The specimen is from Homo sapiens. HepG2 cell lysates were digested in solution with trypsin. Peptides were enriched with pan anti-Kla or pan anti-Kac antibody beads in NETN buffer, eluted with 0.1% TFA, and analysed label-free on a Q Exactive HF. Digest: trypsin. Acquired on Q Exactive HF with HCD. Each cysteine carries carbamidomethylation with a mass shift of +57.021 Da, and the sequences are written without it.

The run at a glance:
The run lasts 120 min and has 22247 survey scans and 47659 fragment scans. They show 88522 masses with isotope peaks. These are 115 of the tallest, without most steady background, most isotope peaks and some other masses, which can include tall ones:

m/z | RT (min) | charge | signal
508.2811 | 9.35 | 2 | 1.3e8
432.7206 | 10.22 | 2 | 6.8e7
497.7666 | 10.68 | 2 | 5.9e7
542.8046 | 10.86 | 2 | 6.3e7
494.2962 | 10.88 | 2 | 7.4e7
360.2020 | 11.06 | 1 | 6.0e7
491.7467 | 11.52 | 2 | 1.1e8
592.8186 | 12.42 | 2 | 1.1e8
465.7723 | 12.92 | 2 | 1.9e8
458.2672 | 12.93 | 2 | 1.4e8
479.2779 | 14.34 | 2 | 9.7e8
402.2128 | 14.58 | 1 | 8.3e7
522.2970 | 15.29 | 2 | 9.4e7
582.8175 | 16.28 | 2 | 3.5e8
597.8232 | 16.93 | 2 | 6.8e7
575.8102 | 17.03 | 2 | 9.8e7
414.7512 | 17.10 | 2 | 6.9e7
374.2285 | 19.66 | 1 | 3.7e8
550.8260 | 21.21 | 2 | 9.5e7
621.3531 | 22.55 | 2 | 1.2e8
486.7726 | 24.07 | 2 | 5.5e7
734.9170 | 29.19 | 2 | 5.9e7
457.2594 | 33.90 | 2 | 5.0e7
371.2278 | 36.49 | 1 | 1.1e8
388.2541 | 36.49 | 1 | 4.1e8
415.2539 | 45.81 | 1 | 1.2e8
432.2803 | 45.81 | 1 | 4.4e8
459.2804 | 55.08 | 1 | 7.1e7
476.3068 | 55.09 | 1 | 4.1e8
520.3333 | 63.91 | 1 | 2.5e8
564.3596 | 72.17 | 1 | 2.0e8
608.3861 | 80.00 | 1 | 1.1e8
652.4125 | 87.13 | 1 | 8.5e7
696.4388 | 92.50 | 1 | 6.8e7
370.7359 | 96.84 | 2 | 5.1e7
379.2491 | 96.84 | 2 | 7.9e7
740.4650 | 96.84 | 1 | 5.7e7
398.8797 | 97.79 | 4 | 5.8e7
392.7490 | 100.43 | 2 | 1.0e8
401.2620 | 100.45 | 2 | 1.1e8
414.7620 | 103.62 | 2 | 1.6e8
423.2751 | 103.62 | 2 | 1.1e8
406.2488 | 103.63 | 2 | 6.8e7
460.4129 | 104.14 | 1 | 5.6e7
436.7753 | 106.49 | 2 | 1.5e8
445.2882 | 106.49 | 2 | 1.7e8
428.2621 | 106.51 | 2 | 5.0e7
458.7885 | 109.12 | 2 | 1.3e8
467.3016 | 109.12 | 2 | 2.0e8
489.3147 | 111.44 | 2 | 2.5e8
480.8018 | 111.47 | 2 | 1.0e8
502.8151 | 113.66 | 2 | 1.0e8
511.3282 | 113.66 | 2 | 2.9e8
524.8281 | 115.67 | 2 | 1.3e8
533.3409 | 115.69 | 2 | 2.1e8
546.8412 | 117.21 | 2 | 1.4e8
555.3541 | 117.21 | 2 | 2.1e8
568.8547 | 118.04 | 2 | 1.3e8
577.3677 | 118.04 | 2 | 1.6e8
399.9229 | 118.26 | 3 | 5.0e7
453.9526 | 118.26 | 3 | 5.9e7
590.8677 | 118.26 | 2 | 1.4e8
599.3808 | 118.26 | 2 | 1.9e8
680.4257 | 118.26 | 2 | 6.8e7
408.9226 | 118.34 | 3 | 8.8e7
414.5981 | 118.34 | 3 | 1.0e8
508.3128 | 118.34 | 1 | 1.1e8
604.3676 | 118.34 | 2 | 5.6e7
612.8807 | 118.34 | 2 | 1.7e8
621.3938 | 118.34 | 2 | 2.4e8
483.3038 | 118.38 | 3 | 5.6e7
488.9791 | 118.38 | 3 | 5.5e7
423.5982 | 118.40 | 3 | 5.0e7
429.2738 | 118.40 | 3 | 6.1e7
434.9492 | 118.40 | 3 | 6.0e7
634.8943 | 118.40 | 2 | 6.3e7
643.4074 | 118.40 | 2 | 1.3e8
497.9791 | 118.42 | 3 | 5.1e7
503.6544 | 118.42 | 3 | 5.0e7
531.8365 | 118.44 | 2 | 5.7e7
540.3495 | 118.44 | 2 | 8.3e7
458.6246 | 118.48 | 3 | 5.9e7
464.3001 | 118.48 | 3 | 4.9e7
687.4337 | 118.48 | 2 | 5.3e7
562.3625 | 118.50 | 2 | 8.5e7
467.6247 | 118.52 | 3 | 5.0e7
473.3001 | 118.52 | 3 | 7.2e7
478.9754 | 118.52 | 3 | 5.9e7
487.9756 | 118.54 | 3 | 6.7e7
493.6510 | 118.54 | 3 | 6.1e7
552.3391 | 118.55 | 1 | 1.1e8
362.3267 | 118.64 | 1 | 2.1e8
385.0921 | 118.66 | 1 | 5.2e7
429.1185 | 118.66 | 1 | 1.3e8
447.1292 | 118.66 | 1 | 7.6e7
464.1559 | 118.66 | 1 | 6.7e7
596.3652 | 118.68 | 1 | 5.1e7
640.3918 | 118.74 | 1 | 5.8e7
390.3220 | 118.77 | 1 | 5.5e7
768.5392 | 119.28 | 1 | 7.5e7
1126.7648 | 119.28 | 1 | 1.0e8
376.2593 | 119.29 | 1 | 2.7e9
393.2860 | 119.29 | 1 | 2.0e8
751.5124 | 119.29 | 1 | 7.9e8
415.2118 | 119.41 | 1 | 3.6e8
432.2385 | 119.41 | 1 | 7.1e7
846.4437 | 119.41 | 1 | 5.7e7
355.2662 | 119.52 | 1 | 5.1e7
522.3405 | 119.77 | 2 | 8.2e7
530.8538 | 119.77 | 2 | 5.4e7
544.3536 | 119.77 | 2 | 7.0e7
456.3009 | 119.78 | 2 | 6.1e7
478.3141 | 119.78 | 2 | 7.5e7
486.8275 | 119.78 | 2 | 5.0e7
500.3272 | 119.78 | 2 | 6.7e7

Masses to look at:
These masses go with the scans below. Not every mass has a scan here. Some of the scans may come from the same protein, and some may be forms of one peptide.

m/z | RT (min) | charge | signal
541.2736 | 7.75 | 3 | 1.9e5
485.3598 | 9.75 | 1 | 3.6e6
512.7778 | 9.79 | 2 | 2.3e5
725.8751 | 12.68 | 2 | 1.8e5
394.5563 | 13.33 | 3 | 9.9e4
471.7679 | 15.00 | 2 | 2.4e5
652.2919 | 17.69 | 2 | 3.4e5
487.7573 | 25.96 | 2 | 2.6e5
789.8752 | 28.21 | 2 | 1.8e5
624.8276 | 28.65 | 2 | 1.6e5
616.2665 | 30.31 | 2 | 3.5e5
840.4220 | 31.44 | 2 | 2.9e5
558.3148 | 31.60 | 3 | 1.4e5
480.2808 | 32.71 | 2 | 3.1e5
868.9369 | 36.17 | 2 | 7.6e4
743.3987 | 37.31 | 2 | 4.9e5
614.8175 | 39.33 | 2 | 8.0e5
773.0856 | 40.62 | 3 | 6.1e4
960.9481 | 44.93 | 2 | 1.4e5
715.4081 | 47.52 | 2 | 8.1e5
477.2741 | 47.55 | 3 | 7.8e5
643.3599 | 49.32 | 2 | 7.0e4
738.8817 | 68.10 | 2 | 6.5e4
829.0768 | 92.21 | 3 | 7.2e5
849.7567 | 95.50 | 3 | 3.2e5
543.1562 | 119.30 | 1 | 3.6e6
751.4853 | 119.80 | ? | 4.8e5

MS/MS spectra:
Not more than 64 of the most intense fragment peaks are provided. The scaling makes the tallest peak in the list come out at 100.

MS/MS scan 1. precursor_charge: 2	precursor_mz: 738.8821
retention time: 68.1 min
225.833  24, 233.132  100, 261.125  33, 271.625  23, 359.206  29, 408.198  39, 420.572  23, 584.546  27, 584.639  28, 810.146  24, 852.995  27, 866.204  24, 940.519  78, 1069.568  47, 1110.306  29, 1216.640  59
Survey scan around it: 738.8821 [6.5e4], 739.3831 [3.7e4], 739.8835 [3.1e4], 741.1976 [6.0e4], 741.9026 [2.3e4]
Proposed sequence: M[Oxidation]IFEGPNK[Lactyl]LSPR 0.40 or something unlisted 0.60
Protein: Pre-mRNA cleavage complex 2 protein Pcf11 (PCF11, O94913), if the peptide is right
Identified fragments: a2 = 233.132; b2 = 261.125; y3 = 359.206; b3 = 408.198; y8 = 940.519; y9 = 1069.568; y10 = 1216.640

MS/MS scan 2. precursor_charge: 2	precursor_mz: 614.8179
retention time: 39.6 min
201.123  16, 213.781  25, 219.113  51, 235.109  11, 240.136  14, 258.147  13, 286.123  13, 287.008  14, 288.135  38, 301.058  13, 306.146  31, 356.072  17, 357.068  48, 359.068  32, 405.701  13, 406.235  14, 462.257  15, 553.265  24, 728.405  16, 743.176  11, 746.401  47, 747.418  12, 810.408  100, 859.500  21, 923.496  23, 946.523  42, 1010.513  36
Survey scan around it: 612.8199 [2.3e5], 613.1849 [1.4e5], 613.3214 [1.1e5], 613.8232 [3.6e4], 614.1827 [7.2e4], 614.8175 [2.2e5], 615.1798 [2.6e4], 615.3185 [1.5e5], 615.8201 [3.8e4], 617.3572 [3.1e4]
Proposed sequence: AFSIGK[Lactyl]M[Oxidation]STAK 0.90
Protein: U2 snRNP-associated SURP motif-containing protein (U2SURP, O15042)
Identified fragments: y2-NH3 = 201.123; b2 = 219.113; internal-FS = 235.109; internal-GK[Lactyl] = 258.147; b3-H2O = 288.135; b3 = 306.146; y7^2 = 405.701; y4 = 406.235; y5 = 553.265; y7 = 810.408; y8 = 923.496; y9-CH4SO = 946.523; y9 = 1010.513

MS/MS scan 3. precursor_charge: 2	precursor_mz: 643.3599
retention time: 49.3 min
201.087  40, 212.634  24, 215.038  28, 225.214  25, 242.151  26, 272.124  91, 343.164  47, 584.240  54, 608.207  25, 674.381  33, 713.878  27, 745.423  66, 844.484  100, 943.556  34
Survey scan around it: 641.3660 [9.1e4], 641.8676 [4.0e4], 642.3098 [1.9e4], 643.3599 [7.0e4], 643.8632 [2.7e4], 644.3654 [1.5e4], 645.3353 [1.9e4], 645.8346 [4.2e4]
Proposed sequence: AEAAVVAVAEK[Lactyl]R 0.85 or something unlisted 0.15
Protein: Selenoprotein H (SELENOH, Q8IZQ5)
Identified fragments: b2 = 201.087; internal-AAV = 242.151; b3 = 272.124; b4 = 343.164; y5 = 674.381; y6 = 745.423; y7 = 844.484; y8 = 943.556

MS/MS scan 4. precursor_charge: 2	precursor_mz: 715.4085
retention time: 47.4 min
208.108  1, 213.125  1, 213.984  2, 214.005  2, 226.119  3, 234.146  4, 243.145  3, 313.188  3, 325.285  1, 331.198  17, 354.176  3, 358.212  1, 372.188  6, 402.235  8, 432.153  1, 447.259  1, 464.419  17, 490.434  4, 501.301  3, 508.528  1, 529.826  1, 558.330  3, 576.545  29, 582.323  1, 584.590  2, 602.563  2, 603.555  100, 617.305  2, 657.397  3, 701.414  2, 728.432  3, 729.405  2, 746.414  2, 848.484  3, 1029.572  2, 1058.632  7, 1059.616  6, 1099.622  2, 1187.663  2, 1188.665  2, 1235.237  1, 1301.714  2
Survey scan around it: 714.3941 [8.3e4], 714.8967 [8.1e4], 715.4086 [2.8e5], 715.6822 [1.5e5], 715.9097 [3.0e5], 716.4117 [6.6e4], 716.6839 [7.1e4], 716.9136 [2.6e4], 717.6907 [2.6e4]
Proposed sequence: KNEPIFK[Lactyl]VAPSK 0.90
Protein: U2 snRNP-associated SURP motif-containing protein (U2SURP, O15042)
Identified fragments: b2-NH3 = 226.119; y2 = 234.146; b2 = 243.145; y3-H2O = 313.188; y3 = 331.198; b3-H2O = 354.176; internal-PIF = 358.212; b3 = 372.188; y4 = 402.235; internal-FK[Lactyl]V = 447.259; y5 = 501.301; y9^2 = 529.826; internal-PIFK[Lactyl] = 558.330; b5 = 582.323; internal-PIFK[Lactyl]V = 657.397; y6 = 701.414; internal-PIFK[Lactyl]VA = 728.432; b6 = 729.405; y7 = 848.484; y9 = 1058.632; b9 = 1099.622; y10 = 1187.663; y10 13C = 1188.665; y11 = 1301.714

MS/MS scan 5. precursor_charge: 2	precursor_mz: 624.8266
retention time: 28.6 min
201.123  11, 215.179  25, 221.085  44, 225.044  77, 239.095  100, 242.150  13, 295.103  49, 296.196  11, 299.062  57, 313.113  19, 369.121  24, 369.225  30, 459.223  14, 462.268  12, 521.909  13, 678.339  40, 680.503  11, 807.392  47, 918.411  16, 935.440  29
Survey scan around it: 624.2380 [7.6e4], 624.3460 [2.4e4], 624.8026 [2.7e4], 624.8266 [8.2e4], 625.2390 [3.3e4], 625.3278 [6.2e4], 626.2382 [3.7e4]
Proposed sequence: LSLQESESK[Lactyl]R 0.75 or something unlisted 0.25
Protein: Bromodomain adjacent to zinc finger domain protein 1A (BAZ1A, Q9NRL2), if the peptide is right
Identified fragments: b2 = 201.123; b3-H2O = 296.196; y7-H2O^2 = 459.223; y3 = 462.268; y5 = 678.339; y6 = 807.392; y7-NH3 = 918.411; y7 = 935.440

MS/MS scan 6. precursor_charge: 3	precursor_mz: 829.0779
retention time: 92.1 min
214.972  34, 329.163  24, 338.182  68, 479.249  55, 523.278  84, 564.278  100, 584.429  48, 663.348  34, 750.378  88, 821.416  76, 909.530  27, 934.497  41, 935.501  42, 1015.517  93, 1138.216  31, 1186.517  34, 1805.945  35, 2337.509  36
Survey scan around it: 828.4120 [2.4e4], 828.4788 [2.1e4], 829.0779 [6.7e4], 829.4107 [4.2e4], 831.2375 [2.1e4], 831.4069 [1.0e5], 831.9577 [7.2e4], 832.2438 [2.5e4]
Proposed sequence: EGSPIPHDPEFGSK[Lactyl]LASVPEYR picked at isotope +1 0.40 or something unlisted 0.60
Protein: Forkhead box protein K1 (FOXK1, P85037), if the peptide is right
Identified fragments: y2 = 338.182; y4 = 564.278; y5 = 663.348; y6 = 750.378; y7 = 821.416; y8 = 934.497; y8 13C = 935.501

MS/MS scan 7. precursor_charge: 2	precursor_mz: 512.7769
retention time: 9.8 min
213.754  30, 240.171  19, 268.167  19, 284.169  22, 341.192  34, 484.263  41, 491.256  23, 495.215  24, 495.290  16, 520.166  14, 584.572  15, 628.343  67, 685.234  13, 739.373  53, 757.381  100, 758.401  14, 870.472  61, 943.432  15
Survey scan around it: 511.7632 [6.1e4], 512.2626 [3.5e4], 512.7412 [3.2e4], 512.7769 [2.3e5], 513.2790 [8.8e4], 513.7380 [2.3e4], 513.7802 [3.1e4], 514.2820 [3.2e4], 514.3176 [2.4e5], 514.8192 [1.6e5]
Proposed sequence: GPLESK[Lactyl]GHK 0.90
Protein: Nuclear receptor coactivator 3 (NCOA3, Q9Y6Q9)
Identified fragments: a3 = 240.171; b3 = 268.167; y2 = 284.169; y3 = 341.192; y8^2 = 484.263; y5 = 628.343; y6-H2O = 739.373; y6 = 757.381; y7 = 870.472

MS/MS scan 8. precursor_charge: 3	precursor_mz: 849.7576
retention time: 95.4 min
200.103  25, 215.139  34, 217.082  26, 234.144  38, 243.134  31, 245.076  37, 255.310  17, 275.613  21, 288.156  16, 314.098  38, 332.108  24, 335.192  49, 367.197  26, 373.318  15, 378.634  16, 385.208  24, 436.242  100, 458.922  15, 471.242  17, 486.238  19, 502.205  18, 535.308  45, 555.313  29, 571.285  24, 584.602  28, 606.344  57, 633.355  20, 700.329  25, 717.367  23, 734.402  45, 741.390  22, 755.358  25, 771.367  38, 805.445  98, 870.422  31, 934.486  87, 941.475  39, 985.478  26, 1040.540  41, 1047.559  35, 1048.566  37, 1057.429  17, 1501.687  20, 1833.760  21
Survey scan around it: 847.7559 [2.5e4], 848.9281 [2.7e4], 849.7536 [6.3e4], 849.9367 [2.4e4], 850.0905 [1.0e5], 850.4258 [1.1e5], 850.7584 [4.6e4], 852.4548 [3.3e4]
Proposed sequence: VAPSK[Lactyl]WEAVDESELEAQAVTTSK 0.65 or something unlisted 0.35
Protein: U2 snRNP-associated SURP motif-containing protein (U2SURP, O15042), if the peptide is right
Identified fragments: internal-AQ = 200.103; internal-EL-CO = 215.139; internal-ES = 217.082; y2 = 234.144; internal-EL = 243.134; internal-DE = 245.076; internal-SK[Lactyl] = 288.156; internal-DES-H2O = 314.098; internal-DES = 332.108; y3 = 335.192; internal-PSK[Lactyl]-H2O = 367.197; internal-PSK[Lactyl] = 385.208; y4 = 436.242; b8^2 = 471.242; y5 = 535.308; b5 = 555.313; internal-PSK[Lactyl]W = 571.285; y6 = 606.344; internal-PSK[Lactyl]WE = 700.329; y7-NH3 = 717.367; y7 = 734.402; b6 = 741.390; internal-PSK[Lactyl]WEA = 771.367; y8 = 805.445; b7 = 870.422; y9 = 934.486; b8 = 941.475; b9 = 1040.540; y10 = 1047.559; y10 13C = 1048.566

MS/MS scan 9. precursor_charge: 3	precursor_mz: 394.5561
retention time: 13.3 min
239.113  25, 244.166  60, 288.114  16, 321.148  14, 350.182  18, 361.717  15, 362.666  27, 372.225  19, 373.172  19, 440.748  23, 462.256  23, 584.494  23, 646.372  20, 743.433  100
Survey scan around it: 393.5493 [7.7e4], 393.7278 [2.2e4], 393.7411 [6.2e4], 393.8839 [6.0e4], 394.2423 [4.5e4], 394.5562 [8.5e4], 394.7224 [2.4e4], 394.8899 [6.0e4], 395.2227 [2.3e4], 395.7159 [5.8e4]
Proposed sequence: VTTHPLAK[Lactyl]DK 0.30 or VTTHPLAKDK[Lactyl] 0.05 or something unlisted 0.65
Too few site-determining ions to place the modification firmly.
Protein: Parkinson disease protein 7 (PARK7, Q99497), if the peptide is right
Identified fragments (top candidate): internal-TH = 239.113; y6^2 = 372.225; y7^2 = 440.748; y3 = 462.256; y5 = 646.372; y6 = 743.433

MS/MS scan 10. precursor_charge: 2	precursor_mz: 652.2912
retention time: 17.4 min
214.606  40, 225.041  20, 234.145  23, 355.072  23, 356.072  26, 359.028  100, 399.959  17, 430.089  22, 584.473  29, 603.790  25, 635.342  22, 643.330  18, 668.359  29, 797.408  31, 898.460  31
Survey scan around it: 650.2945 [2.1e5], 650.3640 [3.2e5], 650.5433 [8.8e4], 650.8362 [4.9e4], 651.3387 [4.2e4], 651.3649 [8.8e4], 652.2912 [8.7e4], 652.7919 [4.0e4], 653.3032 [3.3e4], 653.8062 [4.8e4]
Proposed sequence: EEM[Oxidation]TESK[Lactyl]FSK 0.35 or something unlisted 0.65
Protein: U2 snRNP-associated SURP motif-containing protein (U2SURP, O15042), if the peptide is right
Identified fragments: y2 = 234.145; y5 = 668.359; y6 = 797.408; y7 = 898.460

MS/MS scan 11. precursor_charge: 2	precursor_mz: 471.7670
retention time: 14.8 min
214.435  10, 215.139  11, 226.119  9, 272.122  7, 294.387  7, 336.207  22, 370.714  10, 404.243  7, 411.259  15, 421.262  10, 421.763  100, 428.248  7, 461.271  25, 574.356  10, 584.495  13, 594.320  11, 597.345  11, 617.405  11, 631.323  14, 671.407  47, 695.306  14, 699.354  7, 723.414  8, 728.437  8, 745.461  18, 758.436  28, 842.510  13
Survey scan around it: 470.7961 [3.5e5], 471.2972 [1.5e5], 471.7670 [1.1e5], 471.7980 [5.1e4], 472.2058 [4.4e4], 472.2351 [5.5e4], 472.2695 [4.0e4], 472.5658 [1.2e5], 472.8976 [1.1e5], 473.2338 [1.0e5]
Proposed sequence: SPSPLK[Lactyl]NK 0.80 or SPSPLKNK[Lactyl] 0.10
Too few site-determining ions to place the modification firmly.
Protein: Pre-mRNA cleavage complex 2 protein Pcf11 (PCF11, O94913)
Identified fragments (top candidate): b3 = 272.122; y5^2 = 336.207; y6-H2O^2 = 370.714; internal-PLK[Lactyl] = 411.259; y7^2 = 428.248; y3 = 461.271; y4 = 574.356; y5 = 671.407; y6 = 758.436

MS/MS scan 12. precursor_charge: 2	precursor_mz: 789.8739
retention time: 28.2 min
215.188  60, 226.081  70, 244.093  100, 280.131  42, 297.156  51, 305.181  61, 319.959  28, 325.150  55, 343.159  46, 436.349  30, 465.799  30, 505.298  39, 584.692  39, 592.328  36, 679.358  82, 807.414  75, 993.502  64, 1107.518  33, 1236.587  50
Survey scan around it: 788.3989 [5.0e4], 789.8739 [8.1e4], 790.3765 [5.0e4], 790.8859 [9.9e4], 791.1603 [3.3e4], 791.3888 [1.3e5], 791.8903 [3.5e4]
Proposed sequence: ENVENWQSSK[Lactyl]SAK 0.90
Protein: Pre-mRNA cleavage complex 2 protein Pcf11 (PCF11, O94913)
Identified fragments: b2-H2O = 226.081; b2 = 244.093; y3 = 305.181; b3-H2O = 325.150; b3 = 343.159; y4 = 505.298; y5 = 592.328; y6 = 679.358; y7 = 807.414; y8 = 993.502; y10 = 1236.587

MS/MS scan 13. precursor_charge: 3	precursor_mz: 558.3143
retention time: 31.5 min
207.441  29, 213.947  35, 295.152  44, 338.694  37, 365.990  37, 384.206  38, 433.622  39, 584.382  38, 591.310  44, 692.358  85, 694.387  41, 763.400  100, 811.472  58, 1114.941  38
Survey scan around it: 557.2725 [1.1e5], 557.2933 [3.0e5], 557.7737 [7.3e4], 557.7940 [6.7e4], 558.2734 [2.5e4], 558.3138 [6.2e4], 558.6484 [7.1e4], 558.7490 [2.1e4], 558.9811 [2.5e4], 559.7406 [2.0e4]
Proposed sequence: KPALQSSVVATSK[Lactyl]ER 0.40 or something unlisted 0.60
Protein: Pinin (PNN, Q9H307), if the peptide is right
Identified fragments: y4 = 591.310; y5 = 692.358; b7-H2O = 694.387; y6 = 763.400; b8 = 811.472

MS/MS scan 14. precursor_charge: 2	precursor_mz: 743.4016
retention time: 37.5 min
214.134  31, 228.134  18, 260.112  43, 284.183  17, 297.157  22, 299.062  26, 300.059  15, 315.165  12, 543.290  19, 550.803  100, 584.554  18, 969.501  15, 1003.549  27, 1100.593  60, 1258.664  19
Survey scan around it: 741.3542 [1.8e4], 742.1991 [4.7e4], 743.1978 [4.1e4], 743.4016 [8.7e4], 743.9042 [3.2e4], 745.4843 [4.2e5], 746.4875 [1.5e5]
Proposed sequence: INSAPPTETK[Lactyl]SLR 0.35 or something unlisted 0.65
Protein: Bromodomain adjacent to zinc finger domain protein 1A (BAZ1A, Q9NRL2), if the peptide is right
Identified fragments: b2 = 228.134; b3-H2O = 297.157; b3 = 315.165; y9^2 = 550.803; y8 = 1003.549; y9 = 1100.593; y11 = 1258.664

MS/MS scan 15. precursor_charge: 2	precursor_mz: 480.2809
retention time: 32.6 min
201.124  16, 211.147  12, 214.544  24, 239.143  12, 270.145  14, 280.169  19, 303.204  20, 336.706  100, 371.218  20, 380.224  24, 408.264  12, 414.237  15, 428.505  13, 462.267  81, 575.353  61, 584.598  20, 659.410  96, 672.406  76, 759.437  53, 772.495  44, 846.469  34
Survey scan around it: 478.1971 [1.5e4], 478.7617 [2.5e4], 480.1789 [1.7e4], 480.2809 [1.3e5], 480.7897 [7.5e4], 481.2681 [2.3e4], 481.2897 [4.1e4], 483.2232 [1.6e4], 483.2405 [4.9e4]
Proposed sequence: LSSPISK[Lactyl]R 0.90
Protein: BRCA1-associated RING domain protein 1 (BARD1, Q99728)
Identified fragments: b2 = 201.124; b3-H2O = 270.145; y5^2 = 336.706; y6-H2O^2 = 371.218; y6^2 = 380.224; y3 = 462.267; y4 = 575.353; y5 = 672.406; y6 = 759.437; y7 = 846.469

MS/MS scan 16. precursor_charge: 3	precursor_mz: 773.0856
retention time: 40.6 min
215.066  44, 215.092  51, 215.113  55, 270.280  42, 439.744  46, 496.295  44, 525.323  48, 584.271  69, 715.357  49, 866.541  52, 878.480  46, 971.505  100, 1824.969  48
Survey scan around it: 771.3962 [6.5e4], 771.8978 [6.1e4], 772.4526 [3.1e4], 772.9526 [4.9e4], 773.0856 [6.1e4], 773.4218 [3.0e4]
Proposed sequence: K[Lactyl]RPAPQQIQQVQQQAVQNR 0.35 or something unlisted 0.65
Protein: SWI/SNF-related matrix-associated actin-dependent regulator of chromatin subfamily D member 1 (SMARCD1, Q96GM5), if the peptide is right
Identified fragments: b7^2 = 439.744; b8^2 = 496.295; b4 = 525.323; b7 = 878.480; y8 = 971.505

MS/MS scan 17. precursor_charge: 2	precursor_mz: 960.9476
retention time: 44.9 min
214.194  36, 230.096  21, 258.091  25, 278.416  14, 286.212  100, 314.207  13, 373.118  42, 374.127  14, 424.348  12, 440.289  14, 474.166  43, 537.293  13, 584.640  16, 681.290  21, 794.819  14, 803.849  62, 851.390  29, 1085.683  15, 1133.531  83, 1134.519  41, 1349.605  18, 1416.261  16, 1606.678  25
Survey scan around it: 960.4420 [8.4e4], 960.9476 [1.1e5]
Proposed sequence: K[Lactyl]LPCDTPGQGLTCSGEK picked at isotope +1 0.40 or something unlisted 0.60
Protein: Nuclear receptor coactivator 3 (NCOA3, Q9Y6Q9), if the peptide is right
Identified fragments: internal-PC-CO = 230.096; internal-PC = 258.091; a2 = 286.212; b2 = 314.207; internal-PCD = 373.118; internal-PCDT = 474.166; y6 = 681.290; y15^2 = 803.849; y8 = 851.390; y11 = 1133.531; y13 = 1349.605; y15 = 1606.678

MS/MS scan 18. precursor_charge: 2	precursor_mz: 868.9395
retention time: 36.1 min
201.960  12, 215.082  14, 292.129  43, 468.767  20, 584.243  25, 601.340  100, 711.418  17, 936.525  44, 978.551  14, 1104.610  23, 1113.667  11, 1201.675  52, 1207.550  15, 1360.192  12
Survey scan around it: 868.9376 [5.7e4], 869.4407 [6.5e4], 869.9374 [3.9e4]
Proposed sequence: YQEDPPAPQPK[Lactyl]AAPR 0.30 or something unlisted 0.70
Protein: Tight junction protein 2 (TJP2, Q9UDY2), if the peptide is right
Identified fragments: b2 = 292.129; y8^2 = 468.767; y11^2 = 601.340; y6 = 711.418; y8 = 936.525; y10 = 1104.610; y11 = 1201.675

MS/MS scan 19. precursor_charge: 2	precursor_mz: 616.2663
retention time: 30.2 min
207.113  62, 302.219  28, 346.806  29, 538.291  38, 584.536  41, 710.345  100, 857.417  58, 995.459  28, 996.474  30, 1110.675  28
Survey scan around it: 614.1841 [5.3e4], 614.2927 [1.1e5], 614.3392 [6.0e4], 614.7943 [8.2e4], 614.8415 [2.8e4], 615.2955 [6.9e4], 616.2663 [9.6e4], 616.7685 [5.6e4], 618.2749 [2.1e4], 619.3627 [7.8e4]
Proposed sequence: GDDSFGDK[Lactyl]YR 0.40 or something unlisted 0.60
Protein: Eukaryotic translation initiation factor 4B (EIF4B, P23588), if the peptide is right
Identified fragments: y3 = 538.291; y5 = 710.345; y6 = 857.417

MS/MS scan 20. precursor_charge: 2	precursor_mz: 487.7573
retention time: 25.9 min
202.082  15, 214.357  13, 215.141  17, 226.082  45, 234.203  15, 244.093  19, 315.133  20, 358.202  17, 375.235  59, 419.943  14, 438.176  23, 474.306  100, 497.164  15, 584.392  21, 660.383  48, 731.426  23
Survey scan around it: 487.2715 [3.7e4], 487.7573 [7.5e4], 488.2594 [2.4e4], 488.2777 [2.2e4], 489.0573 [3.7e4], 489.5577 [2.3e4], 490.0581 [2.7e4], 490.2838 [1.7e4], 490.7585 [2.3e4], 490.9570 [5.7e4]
Proposed sequence: ENAWVK[Lactyl]R 0.90
Protein: Eukaryotic translation initiation factor 4B (EIF4B, P23588)
Identified fragments: b2-H2O = 226.082; b2 = 244.093; b3 = 315.133; y2-NH3 = 358.202; y2 = 375.235; y3 = 474.306; y4 = 660.383; y5 = 731.426

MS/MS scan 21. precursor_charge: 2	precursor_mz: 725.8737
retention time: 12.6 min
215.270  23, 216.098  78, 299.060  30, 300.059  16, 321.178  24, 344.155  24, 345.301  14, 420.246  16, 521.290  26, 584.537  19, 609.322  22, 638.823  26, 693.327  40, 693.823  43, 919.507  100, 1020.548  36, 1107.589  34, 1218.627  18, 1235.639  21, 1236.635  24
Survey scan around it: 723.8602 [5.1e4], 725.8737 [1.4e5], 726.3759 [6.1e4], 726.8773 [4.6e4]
Proposed sequence: SQQSTPK[Lactyl]TTVSSK 0.90
Protein: Bromodomain adjacent to zinc finger domain protein 1A (BAZ1A, Q9NRL2)
Identified fragments: b2 = 216.098; y3 = 321.178; b3 = 344.155; y4 = 420.246; y5 = 521.290; y11-H2O^2 = 609.322; y8 = 919.507; y9 = 1020.548; y10 = 1107.589; y11-NH3 = 1218.627; y11 = 1235.639; y11 13C = 1236.635

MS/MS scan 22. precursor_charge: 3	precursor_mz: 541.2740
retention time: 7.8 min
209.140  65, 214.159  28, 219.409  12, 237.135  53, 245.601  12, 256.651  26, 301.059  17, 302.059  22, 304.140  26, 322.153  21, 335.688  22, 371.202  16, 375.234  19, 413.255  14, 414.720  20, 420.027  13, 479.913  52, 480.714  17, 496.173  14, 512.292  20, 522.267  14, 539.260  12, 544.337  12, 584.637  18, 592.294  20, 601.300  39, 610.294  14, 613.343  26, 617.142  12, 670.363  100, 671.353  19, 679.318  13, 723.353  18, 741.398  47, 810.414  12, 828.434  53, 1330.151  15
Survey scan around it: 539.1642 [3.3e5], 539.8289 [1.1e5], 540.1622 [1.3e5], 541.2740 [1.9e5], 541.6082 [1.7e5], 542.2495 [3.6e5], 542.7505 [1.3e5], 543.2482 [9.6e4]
Proposed sequence: SPHVTGSGASAGTHK[Lactyl]R 0.90
Protein: Protein AF-17 (MLLT6, P55198)
Identified fragments: internal-HV-CO = 209.140; internal-HV = 237.135; y3^2 = 256.651; b3-H2O = 304.140; b3 = 322.153; y5^2 = 335.688; y6^2 = 371.202; y2 = 375.234; y7^2 = 414.720; y14^3 = 479.913; y3 = 512.292; b5 = 522.267; y12-H2O^2 = 592.294; y12^2 = 601.300; y4 = 613.343; y5 = 670.363; b8 = 723.353; y6 = 741.398; y7-H2O = 810.414; y7 = 828.434

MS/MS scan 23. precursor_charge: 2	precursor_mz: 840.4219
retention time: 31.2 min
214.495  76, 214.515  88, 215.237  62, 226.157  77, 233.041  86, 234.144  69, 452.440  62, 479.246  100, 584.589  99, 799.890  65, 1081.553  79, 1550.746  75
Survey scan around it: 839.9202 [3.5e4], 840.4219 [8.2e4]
Proposed sequence: KPEENPASK[Lactyl]FSSASK picked at isotope +1 0.40 or something unlisted 0.60
Protein: Eukaryotic translation initiation factor 4B (EIF4B, P23588), if the peptide is right
Identified fragments: b2 = 226.157; y2 = 234.144; y5 = 479.246; y10 = 1081.553; y14 = 1550.746

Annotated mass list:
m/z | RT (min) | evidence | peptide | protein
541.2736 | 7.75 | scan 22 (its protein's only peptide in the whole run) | SPHVTGSGASAGTHK[Lactyl]R | MLLT6 (rests on one peptide)
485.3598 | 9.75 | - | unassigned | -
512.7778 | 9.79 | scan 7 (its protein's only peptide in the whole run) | GPLESK[Lactyl]GHK | NCOA3 (rests on one peptide)
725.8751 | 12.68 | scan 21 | SQQSTPK[Lactyl]TTVSSK | BAZ1A
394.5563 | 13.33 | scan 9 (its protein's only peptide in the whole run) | VTTHPLAK[Lactyl]DK (only a guess) | PARK7, if the peptide is right (rests on one peptide)
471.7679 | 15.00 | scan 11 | SPSPLK[Lactyl]NK (site uncertain) | PCF11
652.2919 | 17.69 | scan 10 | EEM[Oxidation]TESK[Lactyl]FSK (only a guess) | U2SURP, if the peptide is right
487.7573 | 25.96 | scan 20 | ENAWVK[Lactyl]R | EIF4B
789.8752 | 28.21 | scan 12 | ENVENWQSSK[Lactyl]SAK | PCF11
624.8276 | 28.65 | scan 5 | LSLQESESK[Lactyl]R (uncertain) | BAZ1A, if the peptide is right
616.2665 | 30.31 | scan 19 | GDDSFGDK[Lactyl]YR (only a guess) | EIF4B, if the peptide is right
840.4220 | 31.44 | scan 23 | KPEENPASK[Lactyl]FSSASK picked at isotope +1 (only a guess) | EIF4B, if the peptide is right
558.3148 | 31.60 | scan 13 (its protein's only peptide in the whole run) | KPALQSSVVATSK[Lactyl]ER (only a guess) | PNN, if the peptide is right (rests on one peptide)
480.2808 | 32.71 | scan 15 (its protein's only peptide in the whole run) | LSSPISK[Lactyl]R | BARD1 (rests on one peptide)
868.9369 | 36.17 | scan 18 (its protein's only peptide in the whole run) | YQEDPPAPQPK[Lactyl]AAPR (only a guess) | TJP2, if the peptide is right (rests on one peptide)
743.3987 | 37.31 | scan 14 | INSAPPTETK[Lactyl]SLR (only a guess) | BAZ1A, if the peptide is right
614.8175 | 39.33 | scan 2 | AFSIGK[Lactyl]M[Oxidation]STAK | U2SURP
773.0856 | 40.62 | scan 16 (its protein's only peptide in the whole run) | K[Lactyl]RPAPQQIQQVQQQAVQNR (only a guess) | SMARCD1, if the peptide is right (rests on one peptide)
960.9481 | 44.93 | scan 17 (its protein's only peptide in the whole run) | K[Lactyl]LPCDTPGQGLTCSGEK picked at isotope +1 (only a guess) | NCOA3, if the peptide is right (rests on one peptide)
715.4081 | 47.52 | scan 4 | KNEPIFK[Lactyl]VAPSK | U2SURP
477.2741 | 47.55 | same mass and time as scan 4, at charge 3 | KNEPIFK[Lactyl]VAPSK | U2SURP
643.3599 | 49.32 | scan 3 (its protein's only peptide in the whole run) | AEAAVVAVAEK[Lactyl]R | SELENOH (rests on one peptide)
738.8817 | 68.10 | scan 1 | M[Oxidation]IFEGPNK[Lactyl]LSPR (only a guess) | PCF11, if the peptide is right
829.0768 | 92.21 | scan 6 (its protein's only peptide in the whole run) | EGSPIPHDPEFGSK[Lactyl]LASVPEYR picked at isotope +1 (only a guess) | FOXK1, if the peptide is right (rests on one peptide)
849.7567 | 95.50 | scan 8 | VAPSK[Lactyl]WEAVDESELEAQAVTTSK (uncertain) | U2SURP, if the peptide is right
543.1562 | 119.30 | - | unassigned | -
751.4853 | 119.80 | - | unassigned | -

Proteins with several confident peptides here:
- Scans 2 and 4: 2 peptides of U2 snRNP-associated SURP motif-containing protein (U2SURP, O15042). These scans cover residues 83-93 and 749-760 of its 1029 residues. Scans 8 and 10 may belong here too.
- Scans 11 and 12: 2 peptides of Pre-mRNA cleavage complex 2 protein Pcf11 (PCF11, O94913). These scans cover residues 370-377 and 583-595 of its 1555 residues. Scan 1 may belong here too.